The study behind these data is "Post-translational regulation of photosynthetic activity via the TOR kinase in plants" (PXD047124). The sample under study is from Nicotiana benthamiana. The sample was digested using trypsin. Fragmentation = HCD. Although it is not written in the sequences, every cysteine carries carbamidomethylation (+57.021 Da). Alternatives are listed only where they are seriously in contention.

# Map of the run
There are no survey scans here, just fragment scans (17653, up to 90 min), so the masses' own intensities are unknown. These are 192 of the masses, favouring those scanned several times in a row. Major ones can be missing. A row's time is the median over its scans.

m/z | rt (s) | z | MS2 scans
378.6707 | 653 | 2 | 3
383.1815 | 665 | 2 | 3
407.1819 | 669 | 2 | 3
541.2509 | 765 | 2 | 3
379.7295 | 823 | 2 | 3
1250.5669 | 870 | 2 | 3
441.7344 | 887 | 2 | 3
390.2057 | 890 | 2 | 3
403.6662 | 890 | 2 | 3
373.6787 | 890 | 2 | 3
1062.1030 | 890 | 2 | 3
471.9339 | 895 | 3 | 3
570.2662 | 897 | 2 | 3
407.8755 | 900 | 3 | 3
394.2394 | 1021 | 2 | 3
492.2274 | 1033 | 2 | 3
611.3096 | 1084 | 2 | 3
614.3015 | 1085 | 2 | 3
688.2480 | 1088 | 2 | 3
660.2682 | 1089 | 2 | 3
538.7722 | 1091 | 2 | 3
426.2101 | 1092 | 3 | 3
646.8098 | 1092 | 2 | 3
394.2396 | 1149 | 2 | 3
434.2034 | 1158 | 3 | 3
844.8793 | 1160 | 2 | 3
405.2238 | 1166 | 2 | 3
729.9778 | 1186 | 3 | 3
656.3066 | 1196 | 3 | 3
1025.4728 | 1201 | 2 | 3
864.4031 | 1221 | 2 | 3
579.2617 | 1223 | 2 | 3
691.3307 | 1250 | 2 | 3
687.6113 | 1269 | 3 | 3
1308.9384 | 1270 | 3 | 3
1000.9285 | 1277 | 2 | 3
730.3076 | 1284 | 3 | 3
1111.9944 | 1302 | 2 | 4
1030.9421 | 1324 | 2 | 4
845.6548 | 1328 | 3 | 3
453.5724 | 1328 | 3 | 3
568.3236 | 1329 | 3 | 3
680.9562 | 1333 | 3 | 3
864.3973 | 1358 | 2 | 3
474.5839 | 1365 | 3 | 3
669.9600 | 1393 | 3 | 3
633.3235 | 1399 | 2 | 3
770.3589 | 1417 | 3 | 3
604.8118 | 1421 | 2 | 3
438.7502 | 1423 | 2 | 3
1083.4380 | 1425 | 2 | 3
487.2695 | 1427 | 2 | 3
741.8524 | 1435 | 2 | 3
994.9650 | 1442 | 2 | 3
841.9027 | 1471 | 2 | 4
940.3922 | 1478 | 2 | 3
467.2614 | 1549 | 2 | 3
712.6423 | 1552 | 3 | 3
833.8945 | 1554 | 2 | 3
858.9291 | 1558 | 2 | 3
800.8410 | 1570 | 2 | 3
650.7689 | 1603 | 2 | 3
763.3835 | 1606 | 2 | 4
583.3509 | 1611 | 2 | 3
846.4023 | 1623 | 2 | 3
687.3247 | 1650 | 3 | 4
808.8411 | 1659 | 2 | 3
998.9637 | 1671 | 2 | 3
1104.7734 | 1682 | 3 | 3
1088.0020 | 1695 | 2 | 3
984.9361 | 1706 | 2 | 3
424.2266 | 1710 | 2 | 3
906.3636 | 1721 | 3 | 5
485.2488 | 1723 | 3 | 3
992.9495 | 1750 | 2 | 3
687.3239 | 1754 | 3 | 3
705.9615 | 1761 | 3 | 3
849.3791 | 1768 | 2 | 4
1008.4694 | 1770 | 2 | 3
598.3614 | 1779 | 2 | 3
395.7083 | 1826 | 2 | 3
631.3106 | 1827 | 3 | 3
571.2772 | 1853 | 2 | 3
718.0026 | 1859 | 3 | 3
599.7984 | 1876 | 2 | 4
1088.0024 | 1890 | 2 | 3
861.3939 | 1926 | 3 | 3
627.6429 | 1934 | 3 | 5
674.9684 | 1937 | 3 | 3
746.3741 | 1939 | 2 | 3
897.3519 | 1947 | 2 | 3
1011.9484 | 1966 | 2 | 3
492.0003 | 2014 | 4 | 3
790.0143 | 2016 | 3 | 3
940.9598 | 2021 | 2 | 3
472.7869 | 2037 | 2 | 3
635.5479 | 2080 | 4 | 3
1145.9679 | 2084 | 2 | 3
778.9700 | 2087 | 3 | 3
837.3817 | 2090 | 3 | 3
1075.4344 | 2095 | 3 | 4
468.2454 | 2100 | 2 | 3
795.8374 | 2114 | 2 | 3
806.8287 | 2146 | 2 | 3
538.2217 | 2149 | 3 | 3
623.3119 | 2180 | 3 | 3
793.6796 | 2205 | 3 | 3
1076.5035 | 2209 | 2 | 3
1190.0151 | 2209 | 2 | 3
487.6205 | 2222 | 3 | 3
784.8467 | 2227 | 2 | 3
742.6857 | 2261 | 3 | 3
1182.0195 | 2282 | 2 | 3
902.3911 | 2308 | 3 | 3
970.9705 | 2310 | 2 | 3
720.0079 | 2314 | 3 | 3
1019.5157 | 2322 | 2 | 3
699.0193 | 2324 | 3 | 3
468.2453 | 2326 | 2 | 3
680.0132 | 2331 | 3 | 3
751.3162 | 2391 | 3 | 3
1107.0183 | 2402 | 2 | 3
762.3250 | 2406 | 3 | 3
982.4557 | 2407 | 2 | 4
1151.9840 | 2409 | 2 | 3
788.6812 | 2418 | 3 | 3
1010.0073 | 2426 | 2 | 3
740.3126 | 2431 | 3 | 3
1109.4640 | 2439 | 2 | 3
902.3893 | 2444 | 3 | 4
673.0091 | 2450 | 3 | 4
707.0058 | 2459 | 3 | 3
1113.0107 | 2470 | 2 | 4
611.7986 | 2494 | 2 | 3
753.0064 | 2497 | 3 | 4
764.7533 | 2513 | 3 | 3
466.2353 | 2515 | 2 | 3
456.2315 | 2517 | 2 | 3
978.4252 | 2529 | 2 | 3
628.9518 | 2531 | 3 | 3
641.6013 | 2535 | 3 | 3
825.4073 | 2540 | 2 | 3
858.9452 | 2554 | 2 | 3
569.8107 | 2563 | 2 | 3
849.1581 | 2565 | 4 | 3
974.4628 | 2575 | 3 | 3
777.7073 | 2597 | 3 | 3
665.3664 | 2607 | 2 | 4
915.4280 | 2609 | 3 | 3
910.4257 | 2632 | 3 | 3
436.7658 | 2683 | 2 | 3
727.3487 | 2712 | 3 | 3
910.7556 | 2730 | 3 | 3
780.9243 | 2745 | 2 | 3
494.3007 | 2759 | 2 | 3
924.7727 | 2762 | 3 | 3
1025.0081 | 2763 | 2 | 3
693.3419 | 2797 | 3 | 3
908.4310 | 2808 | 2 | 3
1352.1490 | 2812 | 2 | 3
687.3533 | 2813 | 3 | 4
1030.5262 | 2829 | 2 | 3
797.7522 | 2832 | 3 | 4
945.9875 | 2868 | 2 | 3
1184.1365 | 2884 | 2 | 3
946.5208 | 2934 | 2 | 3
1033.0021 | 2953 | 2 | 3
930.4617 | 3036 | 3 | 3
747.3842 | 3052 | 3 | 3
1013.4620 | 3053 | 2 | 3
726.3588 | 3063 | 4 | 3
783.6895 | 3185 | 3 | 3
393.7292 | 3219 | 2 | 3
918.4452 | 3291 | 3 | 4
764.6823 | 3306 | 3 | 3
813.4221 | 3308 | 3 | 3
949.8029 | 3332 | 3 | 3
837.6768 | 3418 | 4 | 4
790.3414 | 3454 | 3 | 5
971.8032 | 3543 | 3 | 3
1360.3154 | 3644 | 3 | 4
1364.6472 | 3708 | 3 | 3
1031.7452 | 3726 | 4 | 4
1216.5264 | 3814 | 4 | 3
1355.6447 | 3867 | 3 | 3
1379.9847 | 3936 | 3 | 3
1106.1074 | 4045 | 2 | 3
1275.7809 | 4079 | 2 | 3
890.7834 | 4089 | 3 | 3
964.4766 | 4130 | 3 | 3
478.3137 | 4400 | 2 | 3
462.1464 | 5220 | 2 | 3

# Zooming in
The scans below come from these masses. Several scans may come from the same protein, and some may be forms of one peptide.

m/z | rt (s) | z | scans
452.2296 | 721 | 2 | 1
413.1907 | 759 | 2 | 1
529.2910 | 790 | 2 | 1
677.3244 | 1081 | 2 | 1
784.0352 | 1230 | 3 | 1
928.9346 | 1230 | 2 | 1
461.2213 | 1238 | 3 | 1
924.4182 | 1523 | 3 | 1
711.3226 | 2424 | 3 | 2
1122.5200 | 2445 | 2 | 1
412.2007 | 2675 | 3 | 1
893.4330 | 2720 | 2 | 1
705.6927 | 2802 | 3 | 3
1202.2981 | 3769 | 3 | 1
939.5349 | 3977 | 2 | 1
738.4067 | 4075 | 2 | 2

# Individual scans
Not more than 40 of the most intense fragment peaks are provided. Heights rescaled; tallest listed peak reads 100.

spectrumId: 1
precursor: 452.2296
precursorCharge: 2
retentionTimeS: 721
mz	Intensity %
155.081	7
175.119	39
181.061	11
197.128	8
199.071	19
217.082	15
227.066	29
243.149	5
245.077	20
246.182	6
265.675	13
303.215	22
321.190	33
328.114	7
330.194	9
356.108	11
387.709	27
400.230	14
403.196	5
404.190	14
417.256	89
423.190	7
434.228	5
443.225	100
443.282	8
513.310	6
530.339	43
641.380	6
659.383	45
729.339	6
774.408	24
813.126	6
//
Ranked matches:
#1 EDELKNR (probable, 95%)
Source protein: dynamin GTPase (LOC104223654, A0A1U7W067, Nicotiana sylvestris)
Marked peaks: 175.119: y1, 417.256: y3, 530.339: y4, 265.675: y4 2+, 659.383: y5, 330.194: y5 2+, 774.408: y6, 387.709: y6 2+, 245.077: b2, 729.339: b6, 400.230: y3-NH3, 513.310: y4-NH3, 321.190: y5-H2O 2+, 227.066: b2-H2O, 356.108: b3-H2O, 217.082: a2, 443.225: p-H2O 2+

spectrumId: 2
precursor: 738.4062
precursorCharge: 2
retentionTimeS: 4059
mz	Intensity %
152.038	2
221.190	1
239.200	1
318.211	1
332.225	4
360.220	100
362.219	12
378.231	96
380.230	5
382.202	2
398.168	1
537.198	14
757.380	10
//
Ranked matches: no confident match

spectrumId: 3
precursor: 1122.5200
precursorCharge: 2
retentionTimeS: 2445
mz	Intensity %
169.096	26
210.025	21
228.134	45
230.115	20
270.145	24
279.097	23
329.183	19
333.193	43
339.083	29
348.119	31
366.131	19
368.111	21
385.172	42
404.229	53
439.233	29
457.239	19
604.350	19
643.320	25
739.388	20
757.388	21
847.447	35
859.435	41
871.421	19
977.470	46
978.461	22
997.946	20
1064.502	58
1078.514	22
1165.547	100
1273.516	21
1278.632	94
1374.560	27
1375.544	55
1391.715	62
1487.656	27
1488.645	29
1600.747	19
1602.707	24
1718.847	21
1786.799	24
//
Ranked matches: no confident match

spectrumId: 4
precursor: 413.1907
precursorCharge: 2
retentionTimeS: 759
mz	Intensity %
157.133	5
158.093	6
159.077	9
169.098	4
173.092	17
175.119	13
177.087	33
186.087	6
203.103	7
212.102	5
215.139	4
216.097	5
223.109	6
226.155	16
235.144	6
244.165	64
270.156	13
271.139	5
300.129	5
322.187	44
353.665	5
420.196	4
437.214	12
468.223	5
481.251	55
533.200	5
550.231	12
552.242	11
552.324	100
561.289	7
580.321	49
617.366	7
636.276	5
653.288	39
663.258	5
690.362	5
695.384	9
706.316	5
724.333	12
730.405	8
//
Ranked matches:
#1 TATDDFR (secure, 98%)
Source protein: Plasma membrane ATPase 2 (LOC107765797, A0AC58TS03, Nicotiana tabacum)
Marked peaks: 175.119: y1, 322.187: y2, 437.214: y3, 552.242: y4, 653.288: y5, 724.333: y6, 173.092: b2, 158.093: y1-NH3, 706.316: y6-H2O, 353.665: y6-H2O 2+

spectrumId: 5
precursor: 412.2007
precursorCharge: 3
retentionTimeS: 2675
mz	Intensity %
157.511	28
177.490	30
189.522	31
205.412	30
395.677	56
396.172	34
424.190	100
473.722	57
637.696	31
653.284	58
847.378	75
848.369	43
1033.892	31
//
Ranked matches: no reliable match

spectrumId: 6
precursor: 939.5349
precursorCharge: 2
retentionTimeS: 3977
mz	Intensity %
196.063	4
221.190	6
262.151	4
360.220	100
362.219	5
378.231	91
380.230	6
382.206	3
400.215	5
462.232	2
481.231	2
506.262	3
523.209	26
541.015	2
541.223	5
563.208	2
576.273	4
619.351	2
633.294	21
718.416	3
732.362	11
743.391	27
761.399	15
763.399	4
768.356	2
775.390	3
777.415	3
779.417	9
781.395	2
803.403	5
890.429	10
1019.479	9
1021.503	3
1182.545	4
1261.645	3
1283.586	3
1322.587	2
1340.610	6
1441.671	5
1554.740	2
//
Ranked matches: none found

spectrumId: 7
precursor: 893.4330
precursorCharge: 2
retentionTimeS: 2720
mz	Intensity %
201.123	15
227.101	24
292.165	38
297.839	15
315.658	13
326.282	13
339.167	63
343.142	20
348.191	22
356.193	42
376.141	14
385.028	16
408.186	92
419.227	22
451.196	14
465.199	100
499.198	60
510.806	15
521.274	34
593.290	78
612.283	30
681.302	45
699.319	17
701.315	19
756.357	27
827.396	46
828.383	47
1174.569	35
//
Ranked matches:
#1 [-17.0265]-QVQCISFIAYKPEGY (secure, 99%)
Source protein: Ribulose bisphosphate carboxylase small subunit, chloroplastic 1 (RBCS1, P69250, Nicotiana sylvestris) (or a close relative)
Marked peaks: 465.199: y4, 593.290: y5, 756.357: y6, 827.396: y7, 1174.569: y10, 339.167: b3, 499.198: b4, 612.283: b5, 699.319: b6, 681.302: b6-H2O, 201.123: IS internal, 227.101: PE internal, 292.165: YK internal, 348.191: ISF internal, 419.227: SFIA internal

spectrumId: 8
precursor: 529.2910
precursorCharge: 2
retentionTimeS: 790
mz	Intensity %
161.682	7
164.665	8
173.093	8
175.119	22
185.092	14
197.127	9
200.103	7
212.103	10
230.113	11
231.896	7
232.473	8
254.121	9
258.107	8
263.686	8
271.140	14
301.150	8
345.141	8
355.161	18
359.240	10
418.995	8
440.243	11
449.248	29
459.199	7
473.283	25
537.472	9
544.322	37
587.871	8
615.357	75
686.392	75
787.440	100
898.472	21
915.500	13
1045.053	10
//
Ranked matches:
#1 AAQTAAANAIR (secure, 99%)
Source protein: Small ribosomal subunit protein uS11c (rps11, Q3C1M2, Nicotiana sylvestris)
Marked peaks: 175.119: y1, 359.240: y3, 473.283: y4, 544.322: y5, 615.357: y6, 686.392: y7, 787.440: y8, 915.500: y9, 271.140: b3, 898.472: y9-NH3, 449.248: y9-H2O 2+, 355.161: b4-NH3, 173.093: TA internal, 200.103: AQ internal, 212.103: QT-H2O internal, 230.113: QT internal, 301.150: AQT internal

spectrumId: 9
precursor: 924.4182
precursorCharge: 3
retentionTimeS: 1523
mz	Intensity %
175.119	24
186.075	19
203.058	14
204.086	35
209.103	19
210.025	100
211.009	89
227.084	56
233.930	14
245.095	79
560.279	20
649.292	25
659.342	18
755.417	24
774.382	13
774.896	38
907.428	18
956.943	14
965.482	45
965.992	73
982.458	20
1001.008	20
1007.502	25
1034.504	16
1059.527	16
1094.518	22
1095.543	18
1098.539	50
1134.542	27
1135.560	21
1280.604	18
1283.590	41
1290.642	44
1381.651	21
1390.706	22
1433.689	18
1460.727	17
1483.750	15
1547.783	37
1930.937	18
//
Ranked matches: no peptide assigned

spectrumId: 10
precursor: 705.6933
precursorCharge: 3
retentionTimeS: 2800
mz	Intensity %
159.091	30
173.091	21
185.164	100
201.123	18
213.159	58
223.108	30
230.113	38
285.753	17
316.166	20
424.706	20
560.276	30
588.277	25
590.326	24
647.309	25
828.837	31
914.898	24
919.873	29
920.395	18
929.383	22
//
Ranked matches: no peptide assigned

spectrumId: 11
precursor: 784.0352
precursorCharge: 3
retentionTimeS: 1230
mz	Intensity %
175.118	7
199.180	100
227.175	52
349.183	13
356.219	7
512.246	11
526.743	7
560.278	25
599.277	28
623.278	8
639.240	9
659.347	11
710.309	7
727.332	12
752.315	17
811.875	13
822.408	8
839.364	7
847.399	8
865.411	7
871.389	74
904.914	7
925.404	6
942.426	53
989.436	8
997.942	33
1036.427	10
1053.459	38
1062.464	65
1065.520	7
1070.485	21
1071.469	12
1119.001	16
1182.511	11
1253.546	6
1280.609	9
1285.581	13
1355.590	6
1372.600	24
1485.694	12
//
Ranked matches:
#1 LLEGEDAHLSSQQASGQSYSSR (secure, 99%)
Source protein: Keratin, type I cytoskeletal 16 (KRT16, P08779, Homo sapiens) (or a close relative), a common contaminant
Marked peaks: 175.118: y1, 349.183: y3, 512.246: y4, 599.277: y5, 727.332: y6, 871.389: y8, 942.426: y9, 1070.485: y10, 1285.581: y12, 1372.600: y13, 1485.694: y14, 811.875: y15 2+, 847.399: y16 2+, 904.914: y17 2+, 997.942: y19 2+, 1062.464: y20 2+, 1119.001: y21 2+, 227.175: b2, 356.219: b3, 865.411: b8, 1065.520: b10, 1280.609: b12, 710.309: y6-NH3, 925.404: y9-NH3, 1053.459: y10-NH3, 526.743: y10-H2O 2+, 1355.590: y13-NH3, 989.436: y19-NH3 2+, 199.180: a2

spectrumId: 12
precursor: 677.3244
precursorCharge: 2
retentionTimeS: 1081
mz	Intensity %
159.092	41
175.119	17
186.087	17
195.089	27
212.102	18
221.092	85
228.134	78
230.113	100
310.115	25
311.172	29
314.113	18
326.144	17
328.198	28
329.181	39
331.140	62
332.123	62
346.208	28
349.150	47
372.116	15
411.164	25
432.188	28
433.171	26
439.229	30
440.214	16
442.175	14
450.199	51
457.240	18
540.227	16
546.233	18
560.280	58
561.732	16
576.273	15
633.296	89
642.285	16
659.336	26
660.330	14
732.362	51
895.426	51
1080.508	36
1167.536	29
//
Ranked matches: not identified

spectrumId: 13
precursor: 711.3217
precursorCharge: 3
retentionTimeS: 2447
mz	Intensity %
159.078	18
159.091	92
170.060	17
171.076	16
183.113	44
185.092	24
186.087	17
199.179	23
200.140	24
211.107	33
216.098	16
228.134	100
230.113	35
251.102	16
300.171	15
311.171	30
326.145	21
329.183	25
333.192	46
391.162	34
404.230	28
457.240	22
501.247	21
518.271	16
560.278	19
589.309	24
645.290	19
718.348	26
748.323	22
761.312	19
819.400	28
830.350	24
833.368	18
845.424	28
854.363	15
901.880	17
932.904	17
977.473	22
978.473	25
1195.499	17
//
Ranked matches: unidentified

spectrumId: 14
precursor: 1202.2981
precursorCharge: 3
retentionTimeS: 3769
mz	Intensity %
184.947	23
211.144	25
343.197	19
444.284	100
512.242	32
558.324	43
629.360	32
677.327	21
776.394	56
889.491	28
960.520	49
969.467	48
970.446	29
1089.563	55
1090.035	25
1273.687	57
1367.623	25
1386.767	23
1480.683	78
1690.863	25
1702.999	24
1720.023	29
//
Ranked matches:
#1 ELLSSYEFPGDEIPIISGSALLALEALM[+15.9949]ANPSIK (probable, 90%)
Source protein: Elongation factor TuB, chloroplastic (TUFB, Q43364, Nicotiana sylvestris)
Marked peaks: 444.284: y4, 558.324: y5, 629.360: y6, 776.394: y7, 889.491: y8, 960.520: y9, 1089.563: y10, 1273.687: y12, 1386.767: y13, 969.467: b8, 1367.623: b12, 1480.683: b13, 211.144: IP internal

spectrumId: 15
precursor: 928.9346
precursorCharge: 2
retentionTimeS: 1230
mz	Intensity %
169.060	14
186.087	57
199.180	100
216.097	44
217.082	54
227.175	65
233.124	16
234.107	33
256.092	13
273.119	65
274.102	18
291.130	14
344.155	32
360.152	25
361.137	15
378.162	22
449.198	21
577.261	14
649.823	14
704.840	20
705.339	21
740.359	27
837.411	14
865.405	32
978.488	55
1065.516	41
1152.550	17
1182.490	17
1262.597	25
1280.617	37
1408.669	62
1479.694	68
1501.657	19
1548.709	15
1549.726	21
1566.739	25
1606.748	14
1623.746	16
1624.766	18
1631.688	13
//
Relative to scan 11, this peptide measures about 493.23 Da lighter. Shared peaks include scan 11's b2, b8, b10 and b12. Moved by the same mass: scan 11's y6 to 234.107 (y2 here), y8 to 378.162 (y4 here), y9 to 449.198 (y5 here), y10 to 577.261 (y6 here).
Ranked matches:
#1 LLEGEDAHLSSQQASGQS (secure, 99%)
Source protein: Keratin, type I cytoskeletal 16 (KRT16, P08779, Homo sapiens) (or a close relative), a common contaminant
Marked peaks: 234.107: y2, 291.130: y3, 378.162: y4, 449.198: y5, 577.261: y6, 1501.657: y15, 227.175: b2, 865.405: b8, 978.488: b9, 1065.516: b10, 1152.550: b11, 1280.617: b12, 1408.669: b13, 704.840: b13 2+, 1479.694: b14, 740.359: b14 2+, 1566.739: b15, 1623.746: b16, 216.097: y2-H2O, 217.082: y2-NH3, 273.119: y3-H2O, 274.102: y3-NH3, 360.152: y4-H2O, 361.137: y4-NH3, 1262.597: b12-H2O, 1548.709: b15-H2O, 1549.726: b15-NH3, 1606.748: b16-NH3, 199.180: a2, 837.411: a8, 186.087: GQ internal, 344.155: SQQ internal, 705.339: b13 2+ isotope

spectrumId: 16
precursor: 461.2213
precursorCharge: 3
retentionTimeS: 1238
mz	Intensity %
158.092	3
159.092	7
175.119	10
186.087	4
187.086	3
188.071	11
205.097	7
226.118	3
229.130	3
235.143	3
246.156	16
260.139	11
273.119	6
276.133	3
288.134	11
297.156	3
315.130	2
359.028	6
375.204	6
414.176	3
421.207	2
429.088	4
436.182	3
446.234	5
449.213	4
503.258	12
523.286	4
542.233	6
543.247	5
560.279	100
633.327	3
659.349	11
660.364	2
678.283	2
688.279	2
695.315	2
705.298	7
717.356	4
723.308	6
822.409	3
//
Ranked matches:
#1 TWSGQYVGGAEAR (secure, 99%)
Source protein: Streptavidin (P22629, Streptomyces avidinii), a common contaminant
Marked peaks: 175.119: y1, 246.156: y2, 446.234: y4, 503.258: y5, 560.279: y6, 659.349: y7, 822.409: y8, 288.134: b2, 723.308: b6, 158.092: y1-NH3, 229.130: y2-NH3, 543.247: y6-NH3, 414.176: b4-H2O, 542.233: b5-H2O, 705.298: b6-H2O, 260.139: a2, 695.315: a6, 186.087: GQ internal, 273.119: SGQ internal, 315.130: GGAE internal, 436.182: SGQY internal, 159.092: imm(W)

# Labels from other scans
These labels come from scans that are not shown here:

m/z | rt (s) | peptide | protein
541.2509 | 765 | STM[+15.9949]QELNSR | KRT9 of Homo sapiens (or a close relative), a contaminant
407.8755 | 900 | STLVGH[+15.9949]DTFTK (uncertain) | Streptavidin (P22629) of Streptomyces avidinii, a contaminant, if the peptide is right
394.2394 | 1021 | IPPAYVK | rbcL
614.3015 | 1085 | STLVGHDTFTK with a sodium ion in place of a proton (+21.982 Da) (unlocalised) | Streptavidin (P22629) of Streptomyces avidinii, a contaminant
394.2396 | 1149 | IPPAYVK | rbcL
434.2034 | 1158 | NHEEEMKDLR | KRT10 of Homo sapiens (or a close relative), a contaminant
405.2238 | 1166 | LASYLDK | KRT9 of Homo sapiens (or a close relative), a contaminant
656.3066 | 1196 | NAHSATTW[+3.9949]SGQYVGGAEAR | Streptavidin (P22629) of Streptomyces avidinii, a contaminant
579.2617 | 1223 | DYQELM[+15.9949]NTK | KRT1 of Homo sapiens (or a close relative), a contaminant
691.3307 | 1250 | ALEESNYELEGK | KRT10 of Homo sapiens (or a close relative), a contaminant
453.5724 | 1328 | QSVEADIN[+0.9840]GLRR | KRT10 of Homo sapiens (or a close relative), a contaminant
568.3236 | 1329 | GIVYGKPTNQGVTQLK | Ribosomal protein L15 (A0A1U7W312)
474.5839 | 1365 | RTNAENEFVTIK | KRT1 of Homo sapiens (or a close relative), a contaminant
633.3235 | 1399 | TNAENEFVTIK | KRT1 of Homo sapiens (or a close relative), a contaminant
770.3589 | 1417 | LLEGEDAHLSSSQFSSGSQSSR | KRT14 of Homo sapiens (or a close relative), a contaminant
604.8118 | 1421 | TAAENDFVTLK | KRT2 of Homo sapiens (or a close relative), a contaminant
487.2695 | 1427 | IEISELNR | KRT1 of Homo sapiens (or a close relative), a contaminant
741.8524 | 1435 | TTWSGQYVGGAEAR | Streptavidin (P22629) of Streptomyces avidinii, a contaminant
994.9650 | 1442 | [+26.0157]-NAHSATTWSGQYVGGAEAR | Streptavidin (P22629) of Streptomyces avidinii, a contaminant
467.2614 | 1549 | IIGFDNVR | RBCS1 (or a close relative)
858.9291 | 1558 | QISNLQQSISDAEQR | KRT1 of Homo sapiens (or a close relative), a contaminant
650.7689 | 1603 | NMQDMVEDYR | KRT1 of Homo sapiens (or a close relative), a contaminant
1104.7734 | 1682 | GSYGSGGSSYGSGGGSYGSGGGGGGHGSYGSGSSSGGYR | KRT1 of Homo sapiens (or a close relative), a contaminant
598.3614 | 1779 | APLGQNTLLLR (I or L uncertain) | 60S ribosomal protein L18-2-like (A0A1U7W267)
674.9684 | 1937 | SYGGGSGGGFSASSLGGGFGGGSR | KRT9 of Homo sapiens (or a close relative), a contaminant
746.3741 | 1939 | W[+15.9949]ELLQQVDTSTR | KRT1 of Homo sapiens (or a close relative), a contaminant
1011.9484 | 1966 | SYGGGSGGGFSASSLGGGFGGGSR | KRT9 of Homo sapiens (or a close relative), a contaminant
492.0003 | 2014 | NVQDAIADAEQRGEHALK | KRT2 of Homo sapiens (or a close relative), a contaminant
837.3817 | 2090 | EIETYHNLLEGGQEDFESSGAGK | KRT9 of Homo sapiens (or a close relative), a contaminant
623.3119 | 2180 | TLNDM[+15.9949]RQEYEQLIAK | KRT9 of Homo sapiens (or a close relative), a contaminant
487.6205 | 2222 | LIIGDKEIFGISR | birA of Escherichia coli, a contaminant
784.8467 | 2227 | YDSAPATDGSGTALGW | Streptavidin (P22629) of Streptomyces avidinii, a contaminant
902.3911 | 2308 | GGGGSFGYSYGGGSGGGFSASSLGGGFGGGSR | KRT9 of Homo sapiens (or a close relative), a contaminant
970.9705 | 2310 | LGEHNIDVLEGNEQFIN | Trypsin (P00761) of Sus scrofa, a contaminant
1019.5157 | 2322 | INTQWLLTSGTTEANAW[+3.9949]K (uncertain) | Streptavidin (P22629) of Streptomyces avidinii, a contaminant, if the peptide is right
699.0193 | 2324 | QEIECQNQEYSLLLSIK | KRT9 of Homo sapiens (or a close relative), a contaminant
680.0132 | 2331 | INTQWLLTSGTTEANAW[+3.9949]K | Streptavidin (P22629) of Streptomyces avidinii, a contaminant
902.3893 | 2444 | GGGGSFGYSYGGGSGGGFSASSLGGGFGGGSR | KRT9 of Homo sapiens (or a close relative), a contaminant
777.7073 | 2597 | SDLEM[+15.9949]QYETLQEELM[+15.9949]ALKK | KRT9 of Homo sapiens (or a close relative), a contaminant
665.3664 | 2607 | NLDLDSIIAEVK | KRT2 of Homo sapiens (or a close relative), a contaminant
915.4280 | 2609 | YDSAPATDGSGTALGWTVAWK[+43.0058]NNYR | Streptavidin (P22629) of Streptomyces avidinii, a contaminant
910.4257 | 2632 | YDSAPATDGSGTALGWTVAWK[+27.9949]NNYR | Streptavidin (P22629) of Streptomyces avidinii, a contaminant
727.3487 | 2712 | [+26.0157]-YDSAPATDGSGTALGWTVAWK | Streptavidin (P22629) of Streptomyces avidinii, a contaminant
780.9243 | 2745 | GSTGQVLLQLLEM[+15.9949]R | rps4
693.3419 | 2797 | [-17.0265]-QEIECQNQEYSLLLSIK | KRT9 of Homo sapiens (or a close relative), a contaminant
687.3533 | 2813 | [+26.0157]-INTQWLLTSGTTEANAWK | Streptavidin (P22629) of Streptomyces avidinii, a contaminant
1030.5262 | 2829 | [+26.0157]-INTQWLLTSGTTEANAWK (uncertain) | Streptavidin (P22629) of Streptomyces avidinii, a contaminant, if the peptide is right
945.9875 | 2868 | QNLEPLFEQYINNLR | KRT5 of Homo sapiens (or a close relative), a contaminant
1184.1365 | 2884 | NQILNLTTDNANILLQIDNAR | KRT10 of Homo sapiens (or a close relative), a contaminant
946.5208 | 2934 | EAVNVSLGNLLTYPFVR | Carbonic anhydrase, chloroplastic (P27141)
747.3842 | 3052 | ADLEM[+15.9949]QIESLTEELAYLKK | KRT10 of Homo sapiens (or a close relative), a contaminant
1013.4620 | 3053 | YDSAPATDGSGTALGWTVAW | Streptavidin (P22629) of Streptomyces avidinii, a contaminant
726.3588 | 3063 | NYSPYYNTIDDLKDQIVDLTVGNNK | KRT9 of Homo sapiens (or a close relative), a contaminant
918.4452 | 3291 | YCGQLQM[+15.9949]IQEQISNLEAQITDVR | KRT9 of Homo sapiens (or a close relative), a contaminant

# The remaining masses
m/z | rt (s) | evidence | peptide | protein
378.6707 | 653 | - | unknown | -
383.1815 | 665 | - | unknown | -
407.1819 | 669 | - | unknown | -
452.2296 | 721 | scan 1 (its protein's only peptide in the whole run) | EDELKNR | dynamin GTPase (A0A1U7W067) (rests on one peptide)
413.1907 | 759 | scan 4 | TATDDFR | Plasma membrane ATPase 2 (A0AC58TS03)
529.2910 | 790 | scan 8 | AAQTAAANAIR | rps11
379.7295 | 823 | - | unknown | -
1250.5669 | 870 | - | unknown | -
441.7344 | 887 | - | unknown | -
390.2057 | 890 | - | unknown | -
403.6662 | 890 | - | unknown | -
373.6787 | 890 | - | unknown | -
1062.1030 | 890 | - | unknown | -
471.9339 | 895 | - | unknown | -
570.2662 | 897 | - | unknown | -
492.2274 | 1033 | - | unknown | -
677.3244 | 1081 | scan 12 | unknown | -
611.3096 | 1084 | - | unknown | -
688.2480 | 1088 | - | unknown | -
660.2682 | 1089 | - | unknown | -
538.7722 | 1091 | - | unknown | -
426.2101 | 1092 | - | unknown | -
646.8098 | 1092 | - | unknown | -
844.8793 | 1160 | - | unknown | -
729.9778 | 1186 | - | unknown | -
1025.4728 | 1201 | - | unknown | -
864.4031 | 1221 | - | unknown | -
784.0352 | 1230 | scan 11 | LLEGEDAHLSSQQASGQSYSSR | KRT16 of Homo sapiens (or a close relative), a contaminant
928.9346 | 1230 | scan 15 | LLEGEDAHLSSQQASGQS | KRT16 of Homo sapiens (or a close relative), a contaminant
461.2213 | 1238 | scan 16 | TWSGQYVGGAEAR | Streptavidin (P22629) of Streptomyces avidinii, a contaminant
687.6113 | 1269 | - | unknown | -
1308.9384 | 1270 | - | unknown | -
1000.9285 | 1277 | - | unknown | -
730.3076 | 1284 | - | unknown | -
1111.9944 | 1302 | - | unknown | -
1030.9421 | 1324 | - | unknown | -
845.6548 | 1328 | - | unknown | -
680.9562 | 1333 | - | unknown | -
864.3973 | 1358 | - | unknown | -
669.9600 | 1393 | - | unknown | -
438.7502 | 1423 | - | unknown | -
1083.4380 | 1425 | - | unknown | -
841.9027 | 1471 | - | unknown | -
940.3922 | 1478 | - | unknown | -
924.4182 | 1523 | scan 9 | unknown | -
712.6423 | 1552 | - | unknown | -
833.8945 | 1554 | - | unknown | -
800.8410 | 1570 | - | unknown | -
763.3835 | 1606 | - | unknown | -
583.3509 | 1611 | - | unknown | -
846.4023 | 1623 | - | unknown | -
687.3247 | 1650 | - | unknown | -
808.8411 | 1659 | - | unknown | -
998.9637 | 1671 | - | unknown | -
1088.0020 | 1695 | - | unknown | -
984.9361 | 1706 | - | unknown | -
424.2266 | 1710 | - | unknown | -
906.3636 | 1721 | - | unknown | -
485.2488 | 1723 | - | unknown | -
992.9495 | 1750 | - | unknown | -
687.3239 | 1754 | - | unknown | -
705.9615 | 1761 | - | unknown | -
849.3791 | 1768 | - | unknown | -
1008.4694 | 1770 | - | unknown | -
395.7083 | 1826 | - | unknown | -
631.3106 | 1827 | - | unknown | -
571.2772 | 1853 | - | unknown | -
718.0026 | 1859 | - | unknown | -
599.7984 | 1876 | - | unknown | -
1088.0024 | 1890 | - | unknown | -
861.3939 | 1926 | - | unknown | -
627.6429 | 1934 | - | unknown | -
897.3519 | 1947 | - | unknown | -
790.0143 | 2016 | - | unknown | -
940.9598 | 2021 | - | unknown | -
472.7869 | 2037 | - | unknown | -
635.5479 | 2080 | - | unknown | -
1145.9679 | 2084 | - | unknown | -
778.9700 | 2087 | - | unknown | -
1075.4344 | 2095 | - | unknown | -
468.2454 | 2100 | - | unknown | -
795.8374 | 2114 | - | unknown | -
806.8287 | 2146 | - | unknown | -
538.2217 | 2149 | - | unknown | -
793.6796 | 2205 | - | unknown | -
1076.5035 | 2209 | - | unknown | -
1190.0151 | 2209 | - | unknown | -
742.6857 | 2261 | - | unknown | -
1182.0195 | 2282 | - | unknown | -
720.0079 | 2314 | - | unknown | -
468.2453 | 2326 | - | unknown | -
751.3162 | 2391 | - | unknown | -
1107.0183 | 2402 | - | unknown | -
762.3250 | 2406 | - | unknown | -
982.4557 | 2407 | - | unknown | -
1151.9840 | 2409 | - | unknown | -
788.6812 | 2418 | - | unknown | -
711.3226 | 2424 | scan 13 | unknown | -
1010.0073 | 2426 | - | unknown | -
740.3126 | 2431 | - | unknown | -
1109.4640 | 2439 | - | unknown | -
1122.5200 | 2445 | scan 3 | unknown | -
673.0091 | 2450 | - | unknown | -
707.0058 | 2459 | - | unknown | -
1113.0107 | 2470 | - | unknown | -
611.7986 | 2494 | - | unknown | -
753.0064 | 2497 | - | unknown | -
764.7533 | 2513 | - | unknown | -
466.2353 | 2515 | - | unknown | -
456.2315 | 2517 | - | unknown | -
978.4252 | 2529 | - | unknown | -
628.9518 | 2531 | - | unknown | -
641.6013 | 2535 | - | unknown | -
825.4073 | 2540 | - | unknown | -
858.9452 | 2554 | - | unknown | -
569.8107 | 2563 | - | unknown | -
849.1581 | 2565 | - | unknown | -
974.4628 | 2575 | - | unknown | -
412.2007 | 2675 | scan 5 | unknown | -
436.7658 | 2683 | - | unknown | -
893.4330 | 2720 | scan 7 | [-17.0265]-QVQCISFIAYKPEGY | RBCS1 (or a close relative)
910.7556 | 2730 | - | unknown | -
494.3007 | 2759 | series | probably an ethoxylated polymer, one of a series with steps of C2H4O | -
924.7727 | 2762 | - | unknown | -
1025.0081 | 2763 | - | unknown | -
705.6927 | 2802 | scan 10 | unknown | -
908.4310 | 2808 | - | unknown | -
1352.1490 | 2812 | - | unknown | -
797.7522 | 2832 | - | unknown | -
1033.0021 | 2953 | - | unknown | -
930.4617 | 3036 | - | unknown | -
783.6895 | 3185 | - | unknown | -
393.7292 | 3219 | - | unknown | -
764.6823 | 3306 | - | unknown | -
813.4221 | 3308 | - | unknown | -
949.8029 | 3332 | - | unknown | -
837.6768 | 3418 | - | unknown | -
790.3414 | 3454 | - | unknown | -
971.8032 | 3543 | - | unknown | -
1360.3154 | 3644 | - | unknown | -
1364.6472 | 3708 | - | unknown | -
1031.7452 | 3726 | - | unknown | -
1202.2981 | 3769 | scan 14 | ELLSSYEFPGDEIPIISGSALLALEALM[+15.9949]ANPSIK | TUFB
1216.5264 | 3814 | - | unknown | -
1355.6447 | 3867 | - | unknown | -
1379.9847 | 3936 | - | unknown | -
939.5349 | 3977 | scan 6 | unknown | -
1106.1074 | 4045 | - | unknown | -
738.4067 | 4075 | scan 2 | unknown | -
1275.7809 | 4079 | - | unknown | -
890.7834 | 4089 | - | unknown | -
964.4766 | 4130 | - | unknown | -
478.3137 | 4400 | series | probably an ethoxylated polymer, one of a series with steps of C2H4O | -
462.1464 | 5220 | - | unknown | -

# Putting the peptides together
- Scans 11 and 15: 2 peptides of Keratin, type I cytoskeletal 16 (KRT16, P08779, Homo sapiens), a common contaminant. These scans cover residues 420-441 of its 473 residues.